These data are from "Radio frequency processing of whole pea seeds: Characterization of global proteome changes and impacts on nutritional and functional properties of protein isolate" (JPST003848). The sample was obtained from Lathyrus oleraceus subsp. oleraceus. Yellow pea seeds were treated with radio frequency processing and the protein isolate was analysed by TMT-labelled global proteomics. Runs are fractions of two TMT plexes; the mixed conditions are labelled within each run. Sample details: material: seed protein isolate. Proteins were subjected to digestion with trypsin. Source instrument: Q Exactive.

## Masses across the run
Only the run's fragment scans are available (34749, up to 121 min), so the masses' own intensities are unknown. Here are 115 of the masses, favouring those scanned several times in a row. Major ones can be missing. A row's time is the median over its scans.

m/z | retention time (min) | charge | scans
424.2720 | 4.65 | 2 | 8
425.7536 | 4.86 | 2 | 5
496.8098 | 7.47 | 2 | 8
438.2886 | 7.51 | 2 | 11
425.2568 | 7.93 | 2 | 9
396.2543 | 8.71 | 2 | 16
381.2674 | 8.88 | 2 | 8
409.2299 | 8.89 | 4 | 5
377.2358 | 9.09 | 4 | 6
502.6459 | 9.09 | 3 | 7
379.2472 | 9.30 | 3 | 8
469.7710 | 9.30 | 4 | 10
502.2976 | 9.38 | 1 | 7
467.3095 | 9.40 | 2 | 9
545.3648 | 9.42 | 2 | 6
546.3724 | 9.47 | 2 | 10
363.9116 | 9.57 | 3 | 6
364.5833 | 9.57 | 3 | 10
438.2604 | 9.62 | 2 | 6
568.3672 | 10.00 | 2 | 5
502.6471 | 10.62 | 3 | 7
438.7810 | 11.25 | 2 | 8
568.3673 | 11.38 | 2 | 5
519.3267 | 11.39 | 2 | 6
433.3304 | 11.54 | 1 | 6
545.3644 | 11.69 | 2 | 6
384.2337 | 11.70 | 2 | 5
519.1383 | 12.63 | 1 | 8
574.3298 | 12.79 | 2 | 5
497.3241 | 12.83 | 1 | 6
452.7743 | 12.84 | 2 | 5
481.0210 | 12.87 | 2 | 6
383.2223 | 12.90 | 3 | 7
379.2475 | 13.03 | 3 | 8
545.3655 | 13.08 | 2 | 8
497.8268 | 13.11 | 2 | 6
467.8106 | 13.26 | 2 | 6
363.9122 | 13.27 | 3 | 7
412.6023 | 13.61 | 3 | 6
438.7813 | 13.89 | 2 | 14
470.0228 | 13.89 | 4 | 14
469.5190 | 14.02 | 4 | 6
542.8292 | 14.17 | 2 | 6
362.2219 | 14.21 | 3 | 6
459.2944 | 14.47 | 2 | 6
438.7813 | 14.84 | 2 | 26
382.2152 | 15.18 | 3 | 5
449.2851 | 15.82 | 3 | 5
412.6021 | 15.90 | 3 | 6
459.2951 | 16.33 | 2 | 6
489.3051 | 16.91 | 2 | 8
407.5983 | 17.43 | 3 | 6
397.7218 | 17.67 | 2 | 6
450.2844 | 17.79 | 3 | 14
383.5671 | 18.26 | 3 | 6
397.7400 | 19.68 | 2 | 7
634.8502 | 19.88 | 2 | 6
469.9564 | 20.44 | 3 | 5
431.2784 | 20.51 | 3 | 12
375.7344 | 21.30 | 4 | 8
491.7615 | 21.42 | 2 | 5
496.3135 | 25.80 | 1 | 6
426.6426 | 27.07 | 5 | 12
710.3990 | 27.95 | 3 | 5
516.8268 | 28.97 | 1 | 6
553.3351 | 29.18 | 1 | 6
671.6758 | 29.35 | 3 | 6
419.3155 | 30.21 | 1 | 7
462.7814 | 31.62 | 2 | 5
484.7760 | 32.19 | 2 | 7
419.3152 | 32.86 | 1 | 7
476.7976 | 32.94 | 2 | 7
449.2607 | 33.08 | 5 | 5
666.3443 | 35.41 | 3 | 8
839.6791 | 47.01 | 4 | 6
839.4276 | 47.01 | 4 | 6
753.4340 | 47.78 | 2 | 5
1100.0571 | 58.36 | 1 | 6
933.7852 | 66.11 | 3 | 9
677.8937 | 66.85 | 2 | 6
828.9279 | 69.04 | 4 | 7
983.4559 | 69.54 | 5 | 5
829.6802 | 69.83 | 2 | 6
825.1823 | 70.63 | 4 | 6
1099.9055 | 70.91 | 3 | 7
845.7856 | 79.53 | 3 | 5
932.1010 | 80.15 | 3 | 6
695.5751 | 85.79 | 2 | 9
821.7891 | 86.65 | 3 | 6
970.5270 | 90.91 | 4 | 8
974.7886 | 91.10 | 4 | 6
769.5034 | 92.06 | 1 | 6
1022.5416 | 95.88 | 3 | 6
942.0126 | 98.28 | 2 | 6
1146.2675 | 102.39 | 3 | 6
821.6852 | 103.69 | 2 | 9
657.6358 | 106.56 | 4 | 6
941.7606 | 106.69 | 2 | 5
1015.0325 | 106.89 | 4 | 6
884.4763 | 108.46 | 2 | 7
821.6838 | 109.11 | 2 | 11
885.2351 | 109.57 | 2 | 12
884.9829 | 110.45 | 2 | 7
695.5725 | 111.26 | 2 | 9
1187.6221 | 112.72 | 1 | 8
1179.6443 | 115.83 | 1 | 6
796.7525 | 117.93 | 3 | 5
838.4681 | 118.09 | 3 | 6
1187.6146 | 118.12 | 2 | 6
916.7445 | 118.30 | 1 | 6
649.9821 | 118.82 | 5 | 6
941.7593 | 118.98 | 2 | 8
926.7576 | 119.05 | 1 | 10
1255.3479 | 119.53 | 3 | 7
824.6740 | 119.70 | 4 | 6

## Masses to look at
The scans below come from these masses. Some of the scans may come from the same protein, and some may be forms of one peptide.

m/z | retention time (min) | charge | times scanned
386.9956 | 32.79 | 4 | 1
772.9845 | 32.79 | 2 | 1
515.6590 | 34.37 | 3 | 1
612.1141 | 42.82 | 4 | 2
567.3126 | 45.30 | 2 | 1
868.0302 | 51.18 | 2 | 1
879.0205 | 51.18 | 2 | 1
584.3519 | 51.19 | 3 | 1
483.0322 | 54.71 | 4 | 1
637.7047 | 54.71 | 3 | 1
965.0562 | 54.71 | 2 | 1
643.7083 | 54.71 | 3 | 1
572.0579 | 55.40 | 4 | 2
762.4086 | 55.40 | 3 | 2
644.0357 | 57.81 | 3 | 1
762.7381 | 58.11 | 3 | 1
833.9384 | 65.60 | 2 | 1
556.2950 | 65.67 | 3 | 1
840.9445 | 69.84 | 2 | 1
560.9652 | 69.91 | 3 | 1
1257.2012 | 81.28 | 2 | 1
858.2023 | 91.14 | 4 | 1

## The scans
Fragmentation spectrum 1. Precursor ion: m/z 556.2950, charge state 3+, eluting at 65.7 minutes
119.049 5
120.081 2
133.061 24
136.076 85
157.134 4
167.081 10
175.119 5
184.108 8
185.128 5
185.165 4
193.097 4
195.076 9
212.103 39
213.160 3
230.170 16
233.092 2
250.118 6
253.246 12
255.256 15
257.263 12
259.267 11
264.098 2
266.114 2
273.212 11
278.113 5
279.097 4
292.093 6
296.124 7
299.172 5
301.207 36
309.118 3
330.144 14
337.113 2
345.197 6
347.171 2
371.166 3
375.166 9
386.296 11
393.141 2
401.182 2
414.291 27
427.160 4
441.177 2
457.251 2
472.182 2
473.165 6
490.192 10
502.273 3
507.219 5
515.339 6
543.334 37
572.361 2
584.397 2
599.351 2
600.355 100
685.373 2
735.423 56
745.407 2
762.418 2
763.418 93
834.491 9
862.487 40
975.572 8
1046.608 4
Peptide call: [+229.1629]-AIEGYVLANPNYN - confident, 99%
Explained peaks: 133.061 y1+ +N, 296.124 y2+ +Y, 507.219 y4+ +PN, 301.207 b1+ +[+229.1629]-A, 414.291 b2+ +I, 543.334 b3+ +E, 600.355 b4+ +G, 763.418 b5+ +Y, 862.487 b6+ +V, 975.572 b7+ +L, 1046.608 b8+ +A, 278.113 y2-H2O+, 279.097 y2-NH3+, 393.141 y3-NH3+, 490.192 y4-NH3+, 745.407 b5-H2O+, 273.212 a1+, 386.296 a2+, 515.339 a3+, 572.361 a4+, 735.423 a5+, 834.491 a6+, 157.134 LA-CO internal, 184.108 NP-CO internal, 185.128 LA internal, 185.165 VL-CO internal, 212.103 NP internal, 213.160 VL internal, 299.172 LAN internal, 375.166 PNY internal, 136.076 immonium Y, 230.170 cleaved tag

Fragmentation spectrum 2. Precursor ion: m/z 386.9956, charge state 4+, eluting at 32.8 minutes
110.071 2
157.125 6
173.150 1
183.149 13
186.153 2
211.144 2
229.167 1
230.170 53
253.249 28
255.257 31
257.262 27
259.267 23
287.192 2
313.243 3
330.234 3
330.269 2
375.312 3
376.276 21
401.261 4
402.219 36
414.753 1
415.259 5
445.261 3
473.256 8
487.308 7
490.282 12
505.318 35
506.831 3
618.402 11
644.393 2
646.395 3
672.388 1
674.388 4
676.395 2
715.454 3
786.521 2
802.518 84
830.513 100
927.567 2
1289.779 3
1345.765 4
Peptide call: [+229.1629]-GDAK[+229.1629]PIEK[+229.1629] - confident, 99%
Explained peaks: 376.276 y1+ +K[+229.1629], 505.318 y2+ +E, 618.402 y3+ +I, 715.454 y4+ +P, 287.192 b1+ +[+229.1629]-G, 402.219 b2+ +D, 473.256 b3+ +A, 830.513 b4+ +K[+229.1629], 927.567 b5+ +P, 487.308 y2-H2O+, 445.261 a3+, 802.518 a4+, 183.149 PI-CO internal, 211.144 PI internal, 230.170 cleaved tag

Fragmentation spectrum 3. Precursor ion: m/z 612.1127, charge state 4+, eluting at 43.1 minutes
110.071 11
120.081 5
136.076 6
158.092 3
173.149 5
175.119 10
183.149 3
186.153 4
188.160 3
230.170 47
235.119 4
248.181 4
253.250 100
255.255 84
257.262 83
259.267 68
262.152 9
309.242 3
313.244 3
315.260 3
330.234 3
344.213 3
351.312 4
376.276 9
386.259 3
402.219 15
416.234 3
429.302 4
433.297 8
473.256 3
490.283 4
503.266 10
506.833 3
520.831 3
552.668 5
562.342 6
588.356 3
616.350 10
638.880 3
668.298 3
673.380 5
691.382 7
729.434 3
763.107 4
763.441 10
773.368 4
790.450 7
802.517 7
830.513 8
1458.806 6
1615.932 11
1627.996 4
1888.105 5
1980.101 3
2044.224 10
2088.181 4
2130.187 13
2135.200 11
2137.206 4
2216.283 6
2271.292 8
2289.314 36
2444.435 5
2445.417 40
Against scan 2, the neutral mass is about 900.47 Da heavier. Recurring here: scan 2's b2+, b3+, b4+ and y1+. Moved by the same mass: that scan's y4+ to 1615.932 (y10+ here).
Peptide call: [+229.1629]-GDAK[+229.1629]PIEK[+229.1629]EVEEGK[+229.1629] - fairly confident, 90%
Explained peaks: 376.276 y1+ +K[+229.1629], 433.297 y2+ +G, 562.342 y3+ +E, 691.382 y4+ +E, 790.450 y5+ +V, 638.880 y7++ +K[+229.1629]E, 1615.932 y10+ +PIE, 2044.224 y12+ +AK[+229.1629], 402.219 b2+ +[+229.1629]-GD, 473.256 b3+ +A, 830.513 b4+ +K[+229.1629], 520.831 b6++ +PI, 552.668 b9+++ +EK[+229.1629]E, 802.517 a4+, 230.170 cleaved tag

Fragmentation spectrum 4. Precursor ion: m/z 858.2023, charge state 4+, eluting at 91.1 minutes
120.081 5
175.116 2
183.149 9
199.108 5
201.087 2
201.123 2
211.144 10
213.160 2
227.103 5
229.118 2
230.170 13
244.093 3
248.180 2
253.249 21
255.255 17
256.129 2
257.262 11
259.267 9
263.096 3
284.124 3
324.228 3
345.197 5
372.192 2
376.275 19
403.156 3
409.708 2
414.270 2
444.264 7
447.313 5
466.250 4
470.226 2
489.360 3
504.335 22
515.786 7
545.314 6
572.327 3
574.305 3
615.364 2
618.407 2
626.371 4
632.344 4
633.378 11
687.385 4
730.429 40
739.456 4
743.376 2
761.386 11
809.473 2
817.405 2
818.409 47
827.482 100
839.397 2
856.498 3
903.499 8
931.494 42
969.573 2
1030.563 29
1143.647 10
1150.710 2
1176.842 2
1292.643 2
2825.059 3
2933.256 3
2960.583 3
Peptide call: [+229.1629]-DVTSEGLVLC[+45.9877]ASNEGSTIVEPLLPPEGAK[+229.1629] - fairly confident, 90%
Explained peaks: 376.275 y1+ +K[+229.1629], 447.313 y2+ +A, 504.335 y3+ +G, 633.378 y4+ +E, 730.429 y5+ +P, 827.482 y6+ +P, 1150.710 y9+ +PLL, 345.197 b1+ +[+229.1629]-D, 444.264 b2+ +V, 545.314 b3+ +T, 632.344 b4+ +S, 761.386 b5+ +E, 818.409 b6+ +G, 931.494 b7+ +L, 1030.563 b8+ +V, 1143.647 b9+ +L, 1292.643 b10+ +C[+45.9877], 615.364 y4-H2O+, 809.473 y6-H2O+, 743.376 b5-H2O+, 903.499 a7+, 183.149 PL-CO internal, 199.108 EP-CO internal, 201.123 VT internal, 211.144 PL internal, 213.160 LV internal, 227.103 EP internal, 229.118 VE internal, 244.093 NE internal, 284.124 PEG internal, 324.228 PLL internal, 230.170 cleaved tag

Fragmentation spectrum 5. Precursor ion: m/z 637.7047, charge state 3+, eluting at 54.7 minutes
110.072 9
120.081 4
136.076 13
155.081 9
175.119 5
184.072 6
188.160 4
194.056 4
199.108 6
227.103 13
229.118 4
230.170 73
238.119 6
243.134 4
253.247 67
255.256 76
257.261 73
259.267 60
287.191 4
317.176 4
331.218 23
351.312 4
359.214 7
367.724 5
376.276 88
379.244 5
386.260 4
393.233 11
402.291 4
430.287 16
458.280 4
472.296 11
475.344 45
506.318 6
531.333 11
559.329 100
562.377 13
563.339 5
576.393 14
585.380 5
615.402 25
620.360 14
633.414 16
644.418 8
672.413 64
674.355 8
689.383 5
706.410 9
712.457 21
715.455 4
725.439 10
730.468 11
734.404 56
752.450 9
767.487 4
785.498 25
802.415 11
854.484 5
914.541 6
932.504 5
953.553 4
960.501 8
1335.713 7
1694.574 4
Peptide call: no reliable match

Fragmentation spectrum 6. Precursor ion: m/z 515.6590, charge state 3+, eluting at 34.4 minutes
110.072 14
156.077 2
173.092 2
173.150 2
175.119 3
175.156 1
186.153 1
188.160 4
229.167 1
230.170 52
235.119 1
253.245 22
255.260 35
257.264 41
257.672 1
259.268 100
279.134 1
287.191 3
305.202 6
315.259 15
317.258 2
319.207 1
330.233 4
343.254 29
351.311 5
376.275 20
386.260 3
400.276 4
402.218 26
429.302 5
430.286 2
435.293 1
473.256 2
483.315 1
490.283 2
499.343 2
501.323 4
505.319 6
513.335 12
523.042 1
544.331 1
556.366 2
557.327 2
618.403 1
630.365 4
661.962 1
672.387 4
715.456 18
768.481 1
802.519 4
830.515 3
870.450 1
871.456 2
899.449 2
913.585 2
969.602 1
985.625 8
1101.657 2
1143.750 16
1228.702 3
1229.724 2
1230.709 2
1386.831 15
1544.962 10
Same neutral mass as scan 2, in a different charge state, but 2 min later. Recurring here: that scan's b1+, b2+, b3+, b4+, y1+, y2+, y3+ and y4+.
Peptide call: [+229.1629]-GDAK[+229.1629]PIEK[+229.1629] - confident, 99%
Explained peaks: 376.275 y1+ +K[+229.1629], 505.319 y2+ +E, 618.403 y3+ +I, 715.456 y4+ +P, 1143.750 y6+ +AK[+229.1629], 287.191 b1+ +[+229.1629]-G, 402.218 b2+ +D, 473.256 b3+ +A, 830.515 b4+ +K[+229.1629], 802.519 a4+, 1544.962 p+, 230.170 cleaved tag

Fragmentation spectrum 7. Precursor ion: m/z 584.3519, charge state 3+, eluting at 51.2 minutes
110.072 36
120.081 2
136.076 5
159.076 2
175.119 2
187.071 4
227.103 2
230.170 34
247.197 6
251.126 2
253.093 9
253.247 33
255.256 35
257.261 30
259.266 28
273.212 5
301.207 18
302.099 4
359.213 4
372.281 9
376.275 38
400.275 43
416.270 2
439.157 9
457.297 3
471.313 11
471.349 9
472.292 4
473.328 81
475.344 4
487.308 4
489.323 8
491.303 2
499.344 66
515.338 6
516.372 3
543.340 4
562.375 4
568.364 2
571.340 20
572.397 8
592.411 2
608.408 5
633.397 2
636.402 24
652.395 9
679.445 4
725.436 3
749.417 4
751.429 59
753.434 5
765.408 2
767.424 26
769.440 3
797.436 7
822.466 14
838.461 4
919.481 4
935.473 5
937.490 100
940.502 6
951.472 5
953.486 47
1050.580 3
Peptide call: [+229.1629]-AVVH[+15.9949]DADLIVPK[+229.1629] - tentative, 45%; alternatively [+229.1629]-AVVHDADLIVP[+15.9949]K[+229.1629] - doubtful, 5%
These differ only in where the modification sits.
Explained peaks, assuming the first: 376.275 y1+ +K[+229.1629], 473.328 y2+ +P, 572.397 y3+ +V, 457.297 y6++ +DLI, 301.207 b1+ +[+229.1629]-A, 400.275 b2+ +V, 499.344 b3+ +V, 652.395 b4+ +H[+15.9949], 767.424 b5+ +D, 838.461 b6+ +A, 953.486 b7+ +D, 749.417 b5-H2O+, 935.473 b7-H2O+, 273.212 a1+, 372.281 a2+, 471.349 a3+, 159.076 DA-CO internal, 187.071 DA internal, 302.099 DAD internal, 110.072 immonium H, 230.170 cleaved tag

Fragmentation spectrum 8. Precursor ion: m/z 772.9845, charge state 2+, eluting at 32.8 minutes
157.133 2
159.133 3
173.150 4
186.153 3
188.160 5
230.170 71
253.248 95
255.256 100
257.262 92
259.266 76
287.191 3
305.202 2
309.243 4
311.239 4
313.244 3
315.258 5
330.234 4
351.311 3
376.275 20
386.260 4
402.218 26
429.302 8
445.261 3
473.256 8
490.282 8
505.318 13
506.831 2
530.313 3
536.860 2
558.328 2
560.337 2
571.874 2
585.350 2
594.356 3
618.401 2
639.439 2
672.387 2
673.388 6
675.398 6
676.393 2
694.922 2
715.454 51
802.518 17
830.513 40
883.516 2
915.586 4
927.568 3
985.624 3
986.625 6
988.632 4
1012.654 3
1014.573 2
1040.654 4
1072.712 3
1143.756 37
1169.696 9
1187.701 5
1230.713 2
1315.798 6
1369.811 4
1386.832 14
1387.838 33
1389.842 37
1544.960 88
The same neutral mass as scan 6, in a different charge state, but 2 min earlier. Shared peaks include scan 6's b2+, b3+, b4+, y1+, y2+, y3+, y4+ and y6+.
Peptide call: [+229.1629]-GDAK[+229.1629]PIEK[+229.1629] - confident, 99%
Explained peaks: 376.275 y1+ +K[+229.1629], 505.318 y2+ +E, 618.401 y3+ +I, 715.454 y4+ +P, 1072.712 y5+ +K[+229.1629], 536.860 y5++, 1143.756 y6+ +A, 287.191 b1+ +[+229.1629]-G, 402.218 b2+ +D, 473.256 b3+ +A, 830.513 b4+ +K[+229.1629], 927.568 b5+ +P, 1040.654 b6+ +I, 1169.696 b7+ +E, 585.350 b7++, 445.261 a3+, 802.518 a4+, 1012.654 a6+, 1544.960 p+, 639.439 AK[+229.1629]PI internal, 230.170 cleaved tag

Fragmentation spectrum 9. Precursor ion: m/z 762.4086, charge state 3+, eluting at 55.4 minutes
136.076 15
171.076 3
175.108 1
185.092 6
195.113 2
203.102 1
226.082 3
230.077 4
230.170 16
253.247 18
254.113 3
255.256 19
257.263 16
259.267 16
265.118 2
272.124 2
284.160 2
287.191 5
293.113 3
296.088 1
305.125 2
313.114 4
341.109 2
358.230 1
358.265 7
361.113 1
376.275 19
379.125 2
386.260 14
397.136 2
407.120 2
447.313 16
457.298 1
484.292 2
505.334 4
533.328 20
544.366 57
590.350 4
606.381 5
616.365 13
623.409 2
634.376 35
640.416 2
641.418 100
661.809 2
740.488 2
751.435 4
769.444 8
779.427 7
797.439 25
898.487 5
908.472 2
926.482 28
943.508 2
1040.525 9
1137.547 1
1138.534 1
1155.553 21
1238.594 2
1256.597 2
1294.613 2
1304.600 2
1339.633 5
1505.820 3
Peptide call: [+229.1629]-GVFTYENDTTSTVPPAK[+229.1629] - confident, 99%
Explained peaks: 376.275 y1+ +K[+229.1629], 447.313 y2+ +A, 544.366 y3+ +P, 641.418 y4+ +P, 740.488 y5+ +V, 287.191 b1+ +[+229.1629]-G, 386.260 b2+ +V, 533.328 b3+ +F, 634.376 b4+ +T, 797.439 b5+ +Y, 926.482 b6+ +E, 1040.525 b7+ +N, 1155.553 b8+ +D, 1256.597 b9+ +T, 623.409 y4-H2O+, 616.365 b4-H2O+, 779.427 b5-H2O+, 908.472 b6-H2O+, 1137.547 b8-H2O+, 1138.534 b8-NH3+, 1238.594 b9-H2O+, 1339.633 b10-H2O+, 358.265 a2+, 505.334 a3+, 606.381 a4+, 769.444 a5+, 898.487 a6+, 175.108 TT-CO internal, 185.092 TT-H2O internal, 195.113 PP internal, 203.102 TT internal, 230.077 ND internal, 265.118 TY internal, 293.113 YE internal, 136.076 immonium Y, 230.170 cleaved tag

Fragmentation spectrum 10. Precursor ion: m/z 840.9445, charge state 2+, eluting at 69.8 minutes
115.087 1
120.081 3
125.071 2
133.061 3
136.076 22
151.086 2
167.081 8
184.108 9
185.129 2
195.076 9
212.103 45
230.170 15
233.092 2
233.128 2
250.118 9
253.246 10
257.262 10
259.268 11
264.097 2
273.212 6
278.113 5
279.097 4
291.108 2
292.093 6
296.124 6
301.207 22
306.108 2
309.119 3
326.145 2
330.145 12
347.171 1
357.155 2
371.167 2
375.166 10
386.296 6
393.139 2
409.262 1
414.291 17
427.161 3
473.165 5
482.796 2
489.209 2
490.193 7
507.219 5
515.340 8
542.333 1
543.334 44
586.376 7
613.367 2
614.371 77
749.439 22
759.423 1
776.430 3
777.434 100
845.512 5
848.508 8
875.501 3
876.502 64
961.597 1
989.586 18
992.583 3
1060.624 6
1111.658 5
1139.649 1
Peptide call: [+229.1629]-AIEAYVLANPNYN - confident, 99%
Explained peaks: 133.061 y1+ +N, 296.124 y2+ +Y, 507.219 y4+ +PN, 301.207 b1+ +[+229.1629]-A, 414.291 b2+ +I, 543.334 b3+ +E, 614.371 b4+ +A, 777.434 b5+ +Y, 876.502 b6+ +V, 989.586 b7+ +L, 1060.624 b8+ +A, 278.113 y2-H2O+, 279.097 y2-NH3+, 393.139 y3-NH3+, 489.209 y4-H2O+, 490.193 y4-NH3+, 759.423 b5-H2O+, 273.212 a1+, 386.296 a2+, 515.340 a3+, 586.376 a4+, 749.439 a5+, 848.508 a6+, 961.597 a7+, 184.108 NP-CO internal, 185.129 LA internal, 212.103 NP internal, 326.145 NPN internal, 375.166 PNY internal, 136.076 immonium Y, 230.170 cleaved tag

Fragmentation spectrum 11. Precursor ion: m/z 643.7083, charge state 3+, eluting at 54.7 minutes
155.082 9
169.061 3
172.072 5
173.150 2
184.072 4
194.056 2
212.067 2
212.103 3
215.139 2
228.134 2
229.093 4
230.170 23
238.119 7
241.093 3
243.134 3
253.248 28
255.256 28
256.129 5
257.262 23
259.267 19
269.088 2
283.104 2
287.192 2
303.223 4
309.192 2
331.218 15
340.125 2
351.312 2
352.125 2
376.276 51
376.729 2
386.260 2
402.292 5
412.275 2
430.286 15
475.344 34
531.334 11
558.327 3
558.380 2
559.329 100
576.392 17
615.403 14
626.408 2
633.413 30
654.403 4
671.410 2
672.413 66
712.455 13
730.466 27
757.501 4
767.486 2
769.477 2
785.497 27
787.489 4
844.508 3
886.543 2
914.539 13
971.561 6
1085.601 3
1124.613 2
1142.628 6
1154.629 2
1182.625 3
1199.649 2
Peptide call: [+229.1629]-TVEILEGNGGPGTVK[+229.1629] - confident, 99%
Explained peaks: 376.276 y1+ +K[+229.1629], 475.344 y2+ +V, 576.392 y3+ +T, 633.413 y4+ +G, 730.466 y5+ +P, 787.489 y6+ +G, 844.508 y7+ +G, 331.218 b1+ +[+229.1629]-T, 430.286 b2+ +V, 559.329 b3+ +E, 672.413 b4+ +I, 785.497 b5+ +L, 914.539 b6+ +E, 971.561 b7+ +G, 1085.601 b8+ +N, 1142.628 b9+ +G, 1199.649 b10+ +G, 558.380 y3-H2O+, 615.403 y4-H2O+, 712.455 y5-H2O+, 769.477 y6-H2O+, 412.275 b2-H2O+, 654.403 b4-H2O+, 767.486 b5-H2O+, 1124.613 b9-H2O+, 1182.625 b10-NH3+, 303.223 a1+, 402.292 a2+, 531.334 a3+, 757.501 a5+, 886.543 a6+, 155.082 GP internal, 172.072 GN internal, 212.103 GGP internal, 215.139 EI-CO internal, 229.093 GNG internal, 238.119 PGT-H2O internal, 243.134 EI internal, 256.129 PGT internal, 230.170 cleaved tag

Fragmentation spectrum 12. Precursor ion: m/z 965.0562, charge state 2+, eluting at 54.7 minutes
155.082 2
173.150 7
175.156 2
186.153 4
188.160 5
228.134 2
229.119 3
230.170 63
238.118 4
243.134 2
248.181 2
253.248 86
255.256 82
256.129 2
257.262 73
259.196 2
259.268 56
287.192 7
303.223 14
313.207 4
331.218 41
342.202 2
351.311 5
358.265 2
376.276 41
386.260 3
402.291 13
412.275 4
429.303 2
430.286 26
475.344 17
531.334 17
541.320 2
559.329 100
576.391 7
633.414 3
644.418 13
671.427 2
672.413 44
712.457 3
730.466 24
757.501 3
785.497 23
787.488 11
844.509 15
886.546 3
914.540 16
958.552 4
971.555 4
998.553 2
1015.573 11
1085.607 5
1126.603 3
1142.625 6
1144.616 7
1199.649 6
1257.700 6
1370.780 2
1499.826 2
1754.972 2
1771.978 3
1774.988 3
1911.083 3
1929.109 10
The same neutral mass as scan 11, at another charge and at about the same time. The peaks in common include that scan's b10+, y1+, y2+, y3+, y4+, y5+, y6+ and y7+.
Peptide call: [+229.1629]-TVEILEGNGGPGTVK[+229.1629] - confident, 99%
Explained peaks: 376.276 y1+ +K[+229.1629], 475.344 y2+ +V, 576.391 y3+ +T, 633.414 y4+ +G, 730.466 y5+ +P, 787.488 y6+ +G, 844.509 y7+ +G, 958.552 y8+ +N, 1015.573 y9+ +G, 1144.616 y10+ +E, 1257.700 y11+ +L, 1370.780 y12+ +I, 1499.826 y13+ +E, 331.218 b1+ +[+229.1629]-T, 430.286 b2+ +V, 559.329 b3+ +E, 672.413 b4+ +I, 785.497 b5+ +L, 914.540 b6+ +E, 971.555 b7+ +G, 1085.607 b8+ +N, 1142.625 b9+ +G, 1199.649 b10+ +G, 358.265 y1-H2O+, 712.457 y5-H2O+, 998.553 y9-NH3+, 1126.603 y10-H2O+, 412.275 b2-H2O+, 541.320 b3-H2O+, 303.223 a1+, 402.291 a2+, 531.334 a3+, 644.418 a4+, 757.501 a5+, 886.546 a6+, 1929.109 p+, 155.082 GP internal, 229.119 VE internal, 238.118 PGT-H2O internal, 243.134 EI internal, 256.129 PGT internal, 342.202 VEI internal, 230.170 cleaved tag

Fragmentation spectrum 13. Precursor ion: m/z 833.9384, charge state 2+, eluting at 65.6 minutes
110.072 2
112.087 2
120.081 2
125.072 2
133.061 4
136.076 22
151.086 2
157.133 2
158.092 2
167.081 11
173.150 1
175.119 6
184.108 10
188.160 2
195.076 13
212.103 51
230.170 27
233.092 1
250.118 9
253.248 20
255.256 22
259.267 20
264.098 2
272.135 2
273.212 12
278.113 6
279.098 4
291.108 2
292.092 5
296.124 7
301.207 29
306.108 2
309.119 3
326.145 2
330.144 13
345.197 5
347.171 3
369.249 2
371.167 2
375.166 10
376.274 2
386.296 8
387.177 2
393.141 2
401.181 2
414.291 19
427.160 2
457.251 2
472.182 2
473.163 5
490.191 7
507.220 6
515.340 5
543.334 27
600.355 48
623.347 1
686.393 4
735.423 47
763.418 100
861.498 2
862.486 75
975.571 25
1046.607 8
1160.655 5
The same neutral mass as scan 1, in a different charge state and at about the same time. Shared peaks include scan 1's b4+, b5+, b6+, b7+, b8+, y1+, y2+ and y4+.
Peptide call: [+229.1629]-AIEGYVLANPNYN - confident, 99%
Explained peaks: 133.061 y1+ +N, 296.124 y2+ +Y, 507.220 y4+ +PN, 301.207 b1+ +[+229.1629]-A, 414.291 b2+ +I, 543.334 b3+ +E, 600.355 b4+ +G, 763.418 b5+ +Y, 862.486 b6+ +V, 975.571 b7+ +L, 1046.607 b8+ +A, 1160.655 b9+ +N, 278.113 y2-H2O+, 279.098 y2-NH3+, 393.141 y3-NH3+, 490.191 y4-NH3+, 273.212 a1+, 386.296 a2+, 515.340 a3+, 735.423 a5+, 184.108 NP-CO internal, 212.103 NP internal, 326.145 NPN internal, 375.166 PNY internal, 136.076 immonium Y, 230.170 cleaved tag

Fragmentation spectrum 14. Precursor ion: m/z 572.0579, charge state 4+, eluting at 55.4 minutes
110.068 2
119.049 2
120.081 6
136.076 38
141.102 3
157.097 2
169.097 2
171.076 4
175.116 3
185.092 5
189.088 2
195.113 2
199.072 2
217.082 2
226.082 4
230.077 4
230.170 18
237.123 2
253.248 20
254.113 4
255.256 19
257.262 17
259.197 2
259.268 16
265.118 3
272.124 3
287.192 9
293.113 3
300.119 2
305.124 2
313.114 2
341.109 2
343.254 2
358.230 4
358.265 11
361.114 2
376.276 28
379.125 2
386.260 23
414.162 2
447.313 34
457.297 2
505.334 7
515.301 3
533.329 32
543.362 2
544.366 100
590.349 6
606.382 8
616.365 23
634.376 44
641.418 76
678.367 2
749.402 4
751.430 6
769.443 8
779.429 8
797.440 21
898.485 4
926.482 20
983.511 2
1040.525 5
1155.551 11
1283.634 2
Same neutral mass as scan 9, in a different charge state and at about the same time. The peaks in common include that scan's b5+, b6+, b7+, b8+, y1+, y2+, y3+ and y4+.
Peptide call: [+229.1629]-GVFTYENDTTSTVPPAK[+229.1629] - confident, 99%
Explained peaks: 376.276 y1+ +K[+229.1629], 447.313 y2+ +A, 544.366 y3+ +P, 641.418 y4+ +P, 287.192 b1+ +[+229.1629]-G, 386.260 b2+ +V, 533.329 b3+ +F, 634.376 b4+ +T, 797.440 b5+ +Y, 926.482 b6+ +E, 1040.525 b7+ +N, 1155.551 b8+ +D, 616.365 b4-H2O+, 779.429 b5-H2O+, 259.197 a1+, 358.265 a2+, 505.334 a3+, 606.382 a4+, 769.443 a5+, 898.485 a6+, 141.102 PA-CO internal, 169.097 PA internal, 171.076 TS-H2O internal, 189.088 TS internal, 195.113 PP internal, 199.072 DT-H2O internal, 217.082 DT internal, 230.077 ND internal, 237.123 TY-CO internal, 265.118 TY internal, 293.113 YE internal, 120.081 immonium F, 136.076 immonium Y, 230.170 cleaved tag

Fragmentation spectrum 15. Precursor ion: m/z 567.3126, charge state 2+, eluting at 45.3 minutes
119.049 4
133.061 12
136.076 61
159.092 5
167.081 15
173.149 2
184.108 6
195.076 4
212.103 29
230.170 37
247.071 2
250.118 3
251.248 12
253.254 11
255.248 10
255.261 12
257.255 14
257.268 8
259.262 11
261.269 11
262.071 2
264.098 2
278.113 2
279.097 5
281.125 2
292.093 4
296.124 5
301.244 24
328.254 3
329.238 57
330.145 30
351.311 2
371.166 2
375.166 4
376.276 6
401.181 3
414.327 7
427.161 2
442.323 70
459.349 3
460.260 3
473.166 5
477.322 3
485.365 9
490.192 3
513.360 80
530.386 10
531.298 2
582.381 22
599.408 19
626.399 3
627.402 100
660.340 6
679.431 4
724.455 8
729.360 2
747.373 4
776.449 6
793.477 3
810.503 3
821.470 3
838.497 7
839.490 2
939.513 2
Against scan 13, this peptide measures about 533.25 Da lighter. The peaks in common include scan 13's y1+ and y2+. Shifted by that mass: scan 13's b6+ to 329.238 (b1+ here), b7+ to 442.323 (b2+ here), b8+ to 513.360 (b3+ here), b9+ to 627.402 (b4+ here).
Peptide call: [+229.1629]-VLANPNYN - confident, 99%
Explained peaks: 133.061 y1+ +N, 296.124 y2+ +Y, 329.238 b1+ +[+229.1629]-V, 442.323 b2+ +L, 513.360 b3+ +A, 627.402 b4+ +N, 724.455 b5+ +P, 838.497 b6+ +N, 278.113 y2-H2O+, 279.097 y2-NH3+, 490.192 y4-NH3+, 821.470 b6-NH3+, 301.244 a1+, 414.327 a2+, 485.365 a3+, 599.408 a4+, 810.503 a6+, 184.108 NP-CO internal, 212.103 NP internal, 375.166 PNY internal, 136.076 immonium Y, 230.170 cleaved tag

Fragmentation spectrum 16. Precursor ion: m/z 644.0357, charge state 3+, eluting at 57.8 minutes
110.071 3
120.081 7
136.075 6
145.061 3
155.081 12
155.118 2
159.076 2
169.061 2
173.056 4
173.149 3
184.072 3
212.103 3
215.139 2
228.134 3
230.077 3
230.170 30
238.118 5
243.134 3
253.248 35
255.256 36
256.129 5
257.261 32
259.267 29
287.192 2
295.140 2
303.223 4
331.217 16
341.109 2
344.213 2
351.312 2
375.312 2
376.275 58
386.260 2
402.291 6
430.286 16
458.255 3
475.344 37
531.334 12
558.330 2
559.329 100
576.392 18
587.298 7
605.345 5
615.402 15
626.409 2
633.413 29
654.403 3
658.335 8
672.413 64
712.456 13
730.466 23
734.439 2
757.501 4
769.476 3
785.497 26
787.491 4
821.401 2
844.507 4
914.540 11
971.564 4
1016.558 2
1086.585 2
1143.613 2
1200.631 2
Against scan 11, the neutral mass is about 0.98 Da heavier. The peaks in common include that scan's b7+, y1+, y2+, y3+, y4+, y5+, y6+ and y7+. Moved by the same mass: that scan's b8+ to 1086.585, b9+ to 1143.613, b10+ to 1200.631.
Peptide call: [+229.1629]-TVEILEGN[+0.9840]GGPGTVK[+229.1629] - confident, 99%
Explained peaks: 376.275 y1+ +K[+229.1629], 475.344 y2+ +V, 576.392 y3+ +T, 633.413 y4+ +G, 730.466 y5+ +P, 787.491 y6+ +G, 844.507 y7+ +G, 1016.558 y9+ +GN[+0.9840], 331.217 b1+ +[+229.1629]-T, 430.286 b2+ +V, 559.329 b3+ +E, 672.413 b4+ +I, 785.497 b5+ +L, 914.540 b6+ +E, 971.564 b7+ +G, 1086.585 b8+ +N[+0.9840], 1143.613 b9+ +G, 1200.631 b10+ +G, 615.402 y4-H2O+, 712.456 y5-H2O+, 769.476 y6-H2O+, 654.403 b4-H2O+, 303.223 a1+, 402.291 a2+, 531.334 a3+, 757.501 a5+, 145.061 GN[+0.9840]-CO internal, 155.081 GP internal, 159.076 GT internal, 173.056 GN[+0.9840] internal, 212.103 GGP internal, 215.139 EI-CO internal, 230.077 GN[+0.9840]G internal, 238.118 PGT-H2O internal, 243.134 EI internal, 256.129 PGT internal, 230.170 cleaved tag

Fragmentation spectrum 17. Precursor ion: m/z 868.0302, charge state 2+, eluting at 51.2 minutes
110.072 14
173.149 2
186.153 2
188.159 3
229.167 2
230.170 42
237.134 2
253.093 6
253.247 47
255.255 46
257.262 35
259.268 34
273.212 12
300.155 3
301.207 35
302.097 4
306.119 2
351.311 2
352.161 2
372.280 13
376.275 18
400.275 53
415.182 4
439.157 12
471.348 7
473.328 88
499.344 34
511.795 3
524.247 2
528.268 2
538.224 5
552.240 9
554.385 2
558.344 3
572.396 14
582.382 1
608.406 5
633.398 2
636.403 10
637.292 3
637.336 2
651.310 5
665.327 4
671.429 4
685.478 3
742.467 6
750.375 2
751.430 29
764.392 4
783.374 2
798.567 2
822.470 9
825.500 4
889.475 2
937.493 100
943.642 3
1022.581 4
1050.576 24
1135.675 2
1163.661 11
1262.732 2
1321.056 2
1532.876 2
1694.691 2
Peptide call: [+229.1629]-AVVHDADLIVPK[+229.1629] - confident, 99%
Explained peaks: 376.275 y1+ +K[+229.1629], 473.328 y2+ +P, 572.396 y3+ +V, 685.478 y4+ +I, 798.567 y5+ +L, 301.207 b1+ +[+229.1629]-A, 400.275 b2+ +V, 499.344 b3+ +V, 636.403 b4+ +H, 751.430 b5+ +D, 822.470 b6+ +A, 937.493 b7+ +D, 1050.576 b8+ +L, 1163.661 b9+ +I, 1262.732 b10+ +V, 554.385 y3-H2O+, 273.212 a1+, 372.280 a2+, 471.348 a3+, 608.406 a4+, 1022.581 a8+, 237.134 VH internal, 253.093 HD internal, 300.155 ADL internal, 302.097 DAD internal, 352.161 VHD internal, 415.182 DADL internal, 439.157 HDAD internal, 110.072 immonium H, 230.170 cleaved tag

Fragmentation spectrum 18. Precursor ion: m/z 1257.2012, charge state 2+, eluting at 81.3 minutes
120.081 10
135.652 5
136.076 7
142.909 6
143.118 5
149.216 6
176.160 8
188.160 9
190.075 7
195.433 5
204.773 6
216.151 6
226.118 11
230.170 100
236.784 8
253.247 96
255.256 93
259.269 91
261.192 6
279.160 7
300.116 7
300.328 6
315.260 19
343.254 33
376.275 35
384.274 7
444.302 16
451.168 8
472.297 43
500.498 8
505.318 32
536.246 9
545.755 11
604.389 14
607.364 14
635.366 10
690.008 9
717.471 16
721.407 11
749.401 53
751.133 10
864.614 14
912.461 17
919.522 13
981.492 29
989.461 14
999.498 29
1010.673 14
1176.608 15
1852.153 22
Peptide call: [+229.1629]-LEYNYSIVGGVGISDIVEK[+229.1629] - confident, 99%
Explained peaks: 376.275 y1+ +K[+229.1629], 505.318 y2+ +E, 604.389 y3+ +V, 717.471 y4+ +I, 919.522 y6+ +SD, 343.254 b1+ +[+229.1629]-L, 472.297 b2+ +E, 635.366 b3+ +Y, 749.401 b4+ +N, 912.461 b5+ +Y, 999.498 b6+ +S, 981.492 b6-H2O+, 315.260 a1+, 444.302 a2+, 607.364 a3+, 721.407 a4+, 136.076 immonium Y, 230.170 cleaved tag

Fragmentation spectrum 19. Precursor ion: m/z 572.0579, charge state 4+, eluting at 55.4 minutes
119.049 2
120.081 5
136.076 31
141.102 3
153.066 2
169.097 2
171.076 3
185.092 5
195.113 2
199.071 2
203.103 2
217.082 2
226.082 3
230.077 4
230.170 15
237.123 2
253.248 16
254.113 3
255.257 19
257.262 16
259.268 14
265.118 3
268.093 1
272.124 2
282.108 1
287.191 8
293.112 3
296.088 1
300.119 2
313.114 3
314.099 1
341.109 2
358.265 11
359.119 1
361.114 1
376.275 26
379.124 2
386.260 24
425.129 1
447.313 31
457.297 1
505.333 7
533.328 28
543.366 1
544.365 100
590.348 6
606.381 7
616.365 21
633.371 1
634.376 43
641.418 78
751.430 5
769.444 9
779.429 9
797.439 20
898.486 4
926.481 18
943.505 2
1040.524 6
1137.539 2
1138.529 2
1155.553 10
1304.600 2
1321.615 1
Same precursor as scan 14 and at about the same time. The peaks in common include that scan's b5+, b6+, b7+, b8+, y1+, y2+, y3+ and y4+.
Peptide call: [+229.1629]-GVFTYENDTTSTVPPAK[+229.1629] - confident, 99%
Explained peaks: 376.275 y1+ +K[+229.1629], 447.313 y2+ +A, 544.365 y3+ +P, 641.418 y4+ +P, 287.191 b1+ +[+229.1629]-G, 386.260 b2+ +V, 533.328 b3+ +F, 634.376 b4+ +T, 797.439 b5+ +Y, 926.481 b6+ +E, 1040.524 b7+ +N, 1155.553 b8+ +D, 616.365 b4-H2O+, 779.429 b5-H2O+, 1137.539 b8-H2O+, 1138.529 b8-NH3+, 358.265 a2+, 505.333 a3+, 606.381 a4+, 769.444 a5+, 898.486 a6+, 141.102 PA-CO internal, 169.097 PA internal, 185.092 TT-H2O internal, 195.113 PP internal, 199.071 DT-H2O internal, 203.103 TT internal, 217.082 DT internal, 230.077 ND internal, 237.123 TY-CO internal, 265.118 TY internal, 293.112 YE internal, 341.109 END-H2O internal, 359.119 END internal, 120.081 immonium F, 136.076 immonium Y, 230.170 cleaved tag

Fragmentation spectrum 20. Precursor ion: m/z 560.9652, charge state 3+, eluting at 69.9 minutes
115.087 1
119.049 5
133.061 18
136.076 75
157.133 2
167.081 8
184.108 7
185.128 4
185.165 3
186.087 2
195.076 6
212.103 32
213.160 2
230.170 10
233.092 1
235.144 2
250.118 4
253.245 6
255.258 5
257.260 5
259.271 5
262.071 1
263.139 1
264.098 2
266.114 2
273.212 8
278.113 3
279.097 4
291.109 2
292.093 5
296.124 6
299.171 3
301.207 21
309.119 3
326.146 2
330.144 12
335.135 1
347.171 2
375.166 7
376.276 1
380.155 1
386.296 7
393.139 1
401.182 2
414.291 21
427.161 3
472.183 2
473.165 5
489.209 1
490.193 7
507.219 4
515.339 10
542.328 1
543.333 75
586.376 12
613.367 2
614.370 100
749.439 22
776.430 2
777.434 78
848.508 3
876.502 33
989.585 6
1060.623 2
Same neutral mass as scan 10, in a different charge state and at about the same time. Recurring here: scan 10's b4+, b5+, b6+, b7+, b8+, y1+, y2+ and y4+.
Peptide call: [+229.1629]-AIEAYVLANPNYN - confident, 99%
Explained peaks: 133.061 y1+ +N, 296.124 y2+ +Y, 507.219 y4+ +PN, 301.207 b1+ +[+229.1629]-A, 414.291 b2+ +I, 543.333 b3+ +E, 614.370 b4+ +A, 777.434 b5+ +Y, 876.502 b6+ +V, 989.585 b7+ +L, 1060.623 b8+ +A, 278.113 y2-H2O+, 279.097 y2-NH3+, 393.139 y3-NH3+, 489.209 y4-H2O+, 490.193 y4-NH3+, 273.212 a1+, 386.296 a2+, 515.339 a3+, 586.376 a4+, 749.439 a5+, 848.508 a6+, 157.133 LA-CO internal, 184.108 NP-CO internal, 185.128 LA internal, 185.165 VL-CO internal, 186.087 AN internal, 212.103 NP internal, 213.160 VL internal, 235.144 YV-CO internal, 263.139 YV internal, 299.171 LAN internal, 326.146 NPN internal, 375.166 PNY internal, 136.076 immonium Y, 230.170 cleaved tag

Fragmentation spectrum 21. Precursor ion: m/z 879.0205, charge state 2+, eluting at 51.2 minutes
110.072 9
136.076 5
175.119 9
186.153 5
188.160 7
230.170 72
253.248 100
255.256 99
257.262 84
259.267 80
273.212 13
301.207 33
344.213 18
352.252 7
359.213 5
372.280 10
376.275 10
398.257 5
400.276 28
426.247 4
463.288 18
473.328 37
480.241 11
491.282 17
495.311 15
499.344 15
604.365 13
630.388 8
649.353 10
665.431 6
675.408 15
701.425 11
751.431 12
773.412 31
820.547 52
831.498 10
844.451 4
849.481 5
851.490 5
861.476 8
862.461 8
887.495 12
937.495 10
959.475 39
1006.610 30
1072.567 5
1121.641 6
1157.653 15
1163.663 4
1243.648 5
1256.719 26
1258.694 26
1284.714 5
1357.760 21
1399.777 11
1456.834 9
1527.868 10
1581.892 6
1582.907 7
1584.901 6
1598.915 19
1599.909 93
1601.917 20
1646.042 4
Compared with scan 17, this peptide measures about 21.98 Da heavier. Shared peaks include that scan's b1+, b2+, b3+, y1+ and y2+. Moved by the same mass: scan 17's b5+ to 773.412, b6+ to 844.451, b7+ to 959.475, b8+ to 1072.567, b10+ to 1284.714.
Peptide call: [+229.1629]-AVVHDADLIVPK[+229.1629] plus a sodium ion in place of a proton (+21.982 Da), site not determined - fairly confident, 90%
Explained peaks: 376.275 y1+ +K[+229.1629], 473.328 y2+ +P, 1121.641 y8+, 1258.694 y9+ +H, 1357.760 y10+ +V, 1456.834 y11+ +V, 301.207 b1+ +[+229.1629]-A, 400.276 b2+ +V, 499.344 b3+ +V, 773.412 b5+ +HD[+21.9819], 844.451 b6+ +A, 959.475 b7+ +D, 480.241 b7++, 1072.567 b8+ +L, 1284.714 b10+ +IV, 273.212 a1+, 372.280 a2+, 1256.719 a10+, 110.072 immonium H, 230.170 cleaved tag

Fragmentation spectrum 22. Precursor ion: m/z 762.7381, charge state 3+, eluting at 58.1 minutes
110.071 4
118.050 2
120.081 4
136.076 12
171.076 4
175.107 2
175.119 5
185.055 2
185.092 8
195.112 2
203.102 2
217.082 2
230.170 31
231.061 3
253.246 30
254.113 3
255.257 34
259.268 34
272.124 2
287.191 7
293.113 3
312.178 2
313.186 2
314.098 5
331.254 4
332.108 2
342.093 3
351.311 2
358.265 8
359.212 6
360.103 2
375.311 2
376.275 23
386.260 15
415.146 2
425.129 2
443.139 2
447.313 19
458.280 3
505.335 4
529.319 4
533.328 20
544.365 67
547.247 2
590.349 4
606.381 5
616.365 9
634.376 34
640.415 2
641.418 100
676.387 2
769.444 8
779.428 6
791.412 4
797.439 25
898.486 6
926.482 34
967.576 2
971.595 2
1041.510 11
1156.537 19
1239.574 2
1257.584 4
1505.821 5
Against scan 9, the neutral mass is about 0.99 Da heavier. Recurring here: scan 9's b3+, b4+, b5+, b6+, y1+, y2+, y3+ and y4+. Moved by the same mass: that scan's b7+ to 1041.510, b8+ to 1156.537, b9+ to 1257.584.
Peptide call: [+229.1629]-GVFTYEN[+0.9840]DTTSTVPPAK[+229.1629] - confident, 99%
Explained peaks: 376.275 y1+ +K[+229.1629], 447.313 y2+ +A, 544.365 y3+ +P, 641.418 y4+ +P, 287.191 b1+ +[+229.1629]-G, 386.260 b2+ +V, 533.328 b3+ +F, 634.376 b4+ +T, 797.439 b5+ +Y, 926.482 b6+ +E, 1041.510 b7+ +N[+0.9840], 1156.537 b8+ +D, 1257.584 b9+ +T, 616.365 b4-H2O+, 779.428 b5-H2O+, 1239.574 b9-H2O+, 358.265 a2+, 505.335 a3+, 606.381 a4+, 769.444 a5+, 898.486 a6+, 175.107 TT-CO internal, 185.092 TT-H2O internal, 195.112 PP internal, 203.102 TT internal, 217.082 DT internal, 231.061 N[+0.9840]D internal, 293.113 YE internal, 314.098 N[+0.9840]DT-H2O internal, 332.108 N[+0.9840]DT internal, 342.093 EN[+0.9840]D-H2O internal, 360.103 EN[+0.9840]D internal, 120.081 immonium F, 136.076 immonium Y, 230.170 cleaved tag

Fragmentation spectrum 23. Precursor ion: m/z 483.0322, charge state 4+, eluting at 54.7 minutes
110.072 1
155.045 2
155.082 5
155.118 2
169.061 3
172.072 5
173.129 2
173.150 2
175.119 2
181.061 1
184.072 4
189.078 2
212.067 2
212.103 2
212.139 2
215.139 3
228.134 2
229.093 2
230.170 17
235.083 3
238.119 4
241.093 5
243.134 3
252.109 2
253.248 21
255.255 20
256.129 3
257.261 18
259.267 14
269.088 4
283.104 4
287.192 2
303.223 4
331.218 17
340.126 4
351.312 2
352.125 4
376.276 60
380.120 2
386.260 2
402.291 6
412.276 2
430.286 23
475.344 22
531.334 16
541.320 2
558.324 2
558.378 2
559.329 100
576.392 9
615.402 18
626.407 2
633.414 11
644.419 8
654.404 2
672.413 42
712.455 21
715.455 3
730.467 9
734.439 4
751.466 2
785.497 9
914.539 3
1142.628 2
Same neutral mass as scan 12, at another charge and at about the same time. Shared peaks include that scan's b5+, b6+, b9+, y1+, y2+, y3+, y4+ and y5+.
Peptide call: [+229.1629]-TVEILEGNGGPGTVK[+229.1629] - confident, 99%
Explained peaks: 376.276 y1+ +K[+229.1629], 475.344 y2+ +V, 576.392 y3+ +T, 633.414 y4+ +G, 730.467 y5+ +P, 331.218 b1+ +[+229.1629]-T, 430.286 b2+ +V, 559.329 b3+ +E, 672.413 b4+ +I, 785.497 b5+ +L, 914.539 b6+ +E, 1142.628 b9+ +GNG, 558.378 y3-H2O+, 615.402 y4-H2O+, 712.455 y5-H2O+, 412.276 b2-H2O+, 541.320 b3-H2O+, 654.404 b4-H2O+, 303.223 a1+, 402.291 a2+, 531.334 a3+, 644.419 a4+, 155.082 GP internal, 172.072 GN internal, 212.103 GGP internal, 215.139 EI-CO internal, 229.093 GNG internal, 238.119 PGT-H2O internal, 243.134 EI internal, 256.129 PGT internal, 230.170 cleaved tag

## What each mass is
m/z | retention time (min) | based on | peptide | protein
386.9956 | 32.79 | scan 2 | [+229.1629]-GDAK[+229.1629]PIEK[+229.1629] | ABA-responsive protein ABR18 (Q06930)
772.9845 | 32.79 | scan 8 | [+229.1629]-GDAK[+229.1629]PIEK[+229.1629] | ABA-responsive protein ABR18 (Q06930)
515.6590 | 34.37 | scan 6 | [+229.1629]-GDAK[+229.1629]PIEK[+229.1629] | ABA-responsive protein ABR18 (Q06930)
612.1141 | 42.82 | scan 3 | [+229.1629]-GDAK[+229.1629]PIEK[+229.1629]EVEEGK[+229.1629] | ABA-responsive protein ABR18 (Q06930)
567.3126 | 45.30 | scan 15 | [+229.1629]-VLANPNYN | ABA-responsive protein ABR18 (Q06930)
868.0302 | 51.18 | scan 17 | [+229.1629]-AVVHDADLIVPK[+229.1629] | ABA-responsive protein ABR18 (Q06930)
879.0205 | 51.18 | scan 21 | [+229.1629]-AVVHDADLIVPK[+229.1629] plus a sodium ion in place of a proton (+21.982 Da), site not determined | ABA-responsive protein ABR18 (Q06930)
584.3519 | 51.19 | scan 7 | [+229.1629]-AVVH[+15.9949]DADLIVPK[+229.1629] (only a guess) | ABA-responsive protein ABR18 (Q06930), if the peptide is right
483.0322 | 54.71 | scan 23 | [+229.1629]-TVEILEGNGGPGTVK[+229.1629] | ABA-responsive protein ABR18 (Q06930)
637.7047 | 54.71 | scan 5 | unknown | -
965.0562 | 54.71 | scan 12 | [+229.1629]-TVEILEGNGGPGTVK[+229.1629] | ABA-responsive protein ABR18 (Q06930)
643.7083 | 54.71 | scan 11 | [+229.1629]-TVEILEGNGGPGTVK[+229.1629] | ABA-responsive protein ABR18 (Q06930)
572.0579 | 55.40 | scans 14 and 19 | [+229.1629]-GVFTYENDTTSTVPPAK[+229.1629] | ABA-responsive protein ABR18 (Q06930)
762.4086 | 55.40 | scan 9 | [+229.1629]-GVFTYENDTTSTVPPAK[+229.1629] | ABA-responsive protein ABR18 (Q06930)
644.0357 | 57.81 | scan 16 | [+229.1629]-TVEILEGN[+0.9840]GGPGTVK[+229.1629] | ABA-responsive protein ABR18 (Q06930)
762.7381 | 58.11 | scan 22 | [+229.1629]-GVFTYEN[+0.9840]DTTSTVPPAK[+229.1629] | ABA-responsive protein ABR18 (Q06930)
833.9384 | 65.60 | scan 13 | [+229.1629]-AIEGYVLANPNYN | a variant or close relative of ABA-responsive protein ABR18 (Q06930)
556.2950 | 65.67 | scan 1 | [+229.1629]-AIEGYVLANPNYN | a variant or close relative of ABA-responsive protein ABR18 (Q06930)
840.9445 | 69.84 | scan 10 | [+229.1629]-AIEAYVLANPNYN | ABA-responsive protein ABR18 (Q06930)
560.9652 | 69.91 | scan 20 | [+229.1629]-AIEAYVLANPNYN | ABA-responsive protein ABR18 (Q06930)
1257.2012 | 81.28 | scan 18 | [+229.1629]-LEYNYSIVGGVGISDIVEK[+229.1629] | a variant or close relative of ABA-responsive protein ABR18 (Q06930)
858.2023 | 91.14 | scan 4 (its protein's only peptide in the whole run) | [+229.1629]-DVTSEGLVLC[+45.9877]ASNEGSTIVEPLLPPEGAK[+229.1629] | tRNA-binding domain-containing protein (A0A9D4WPD3) (rests on one peptide)

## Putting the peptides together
- Scans 1, 2, 3, 6, 8, 9, 10, 11, 12, 13, 14, 15, 16, 17, 18, 19, 20, 21, 22 and 23: 9 peptides of ABA-responsive protein ABR18 (Q06930) or of its close relatives. Scan 7 may belong here too.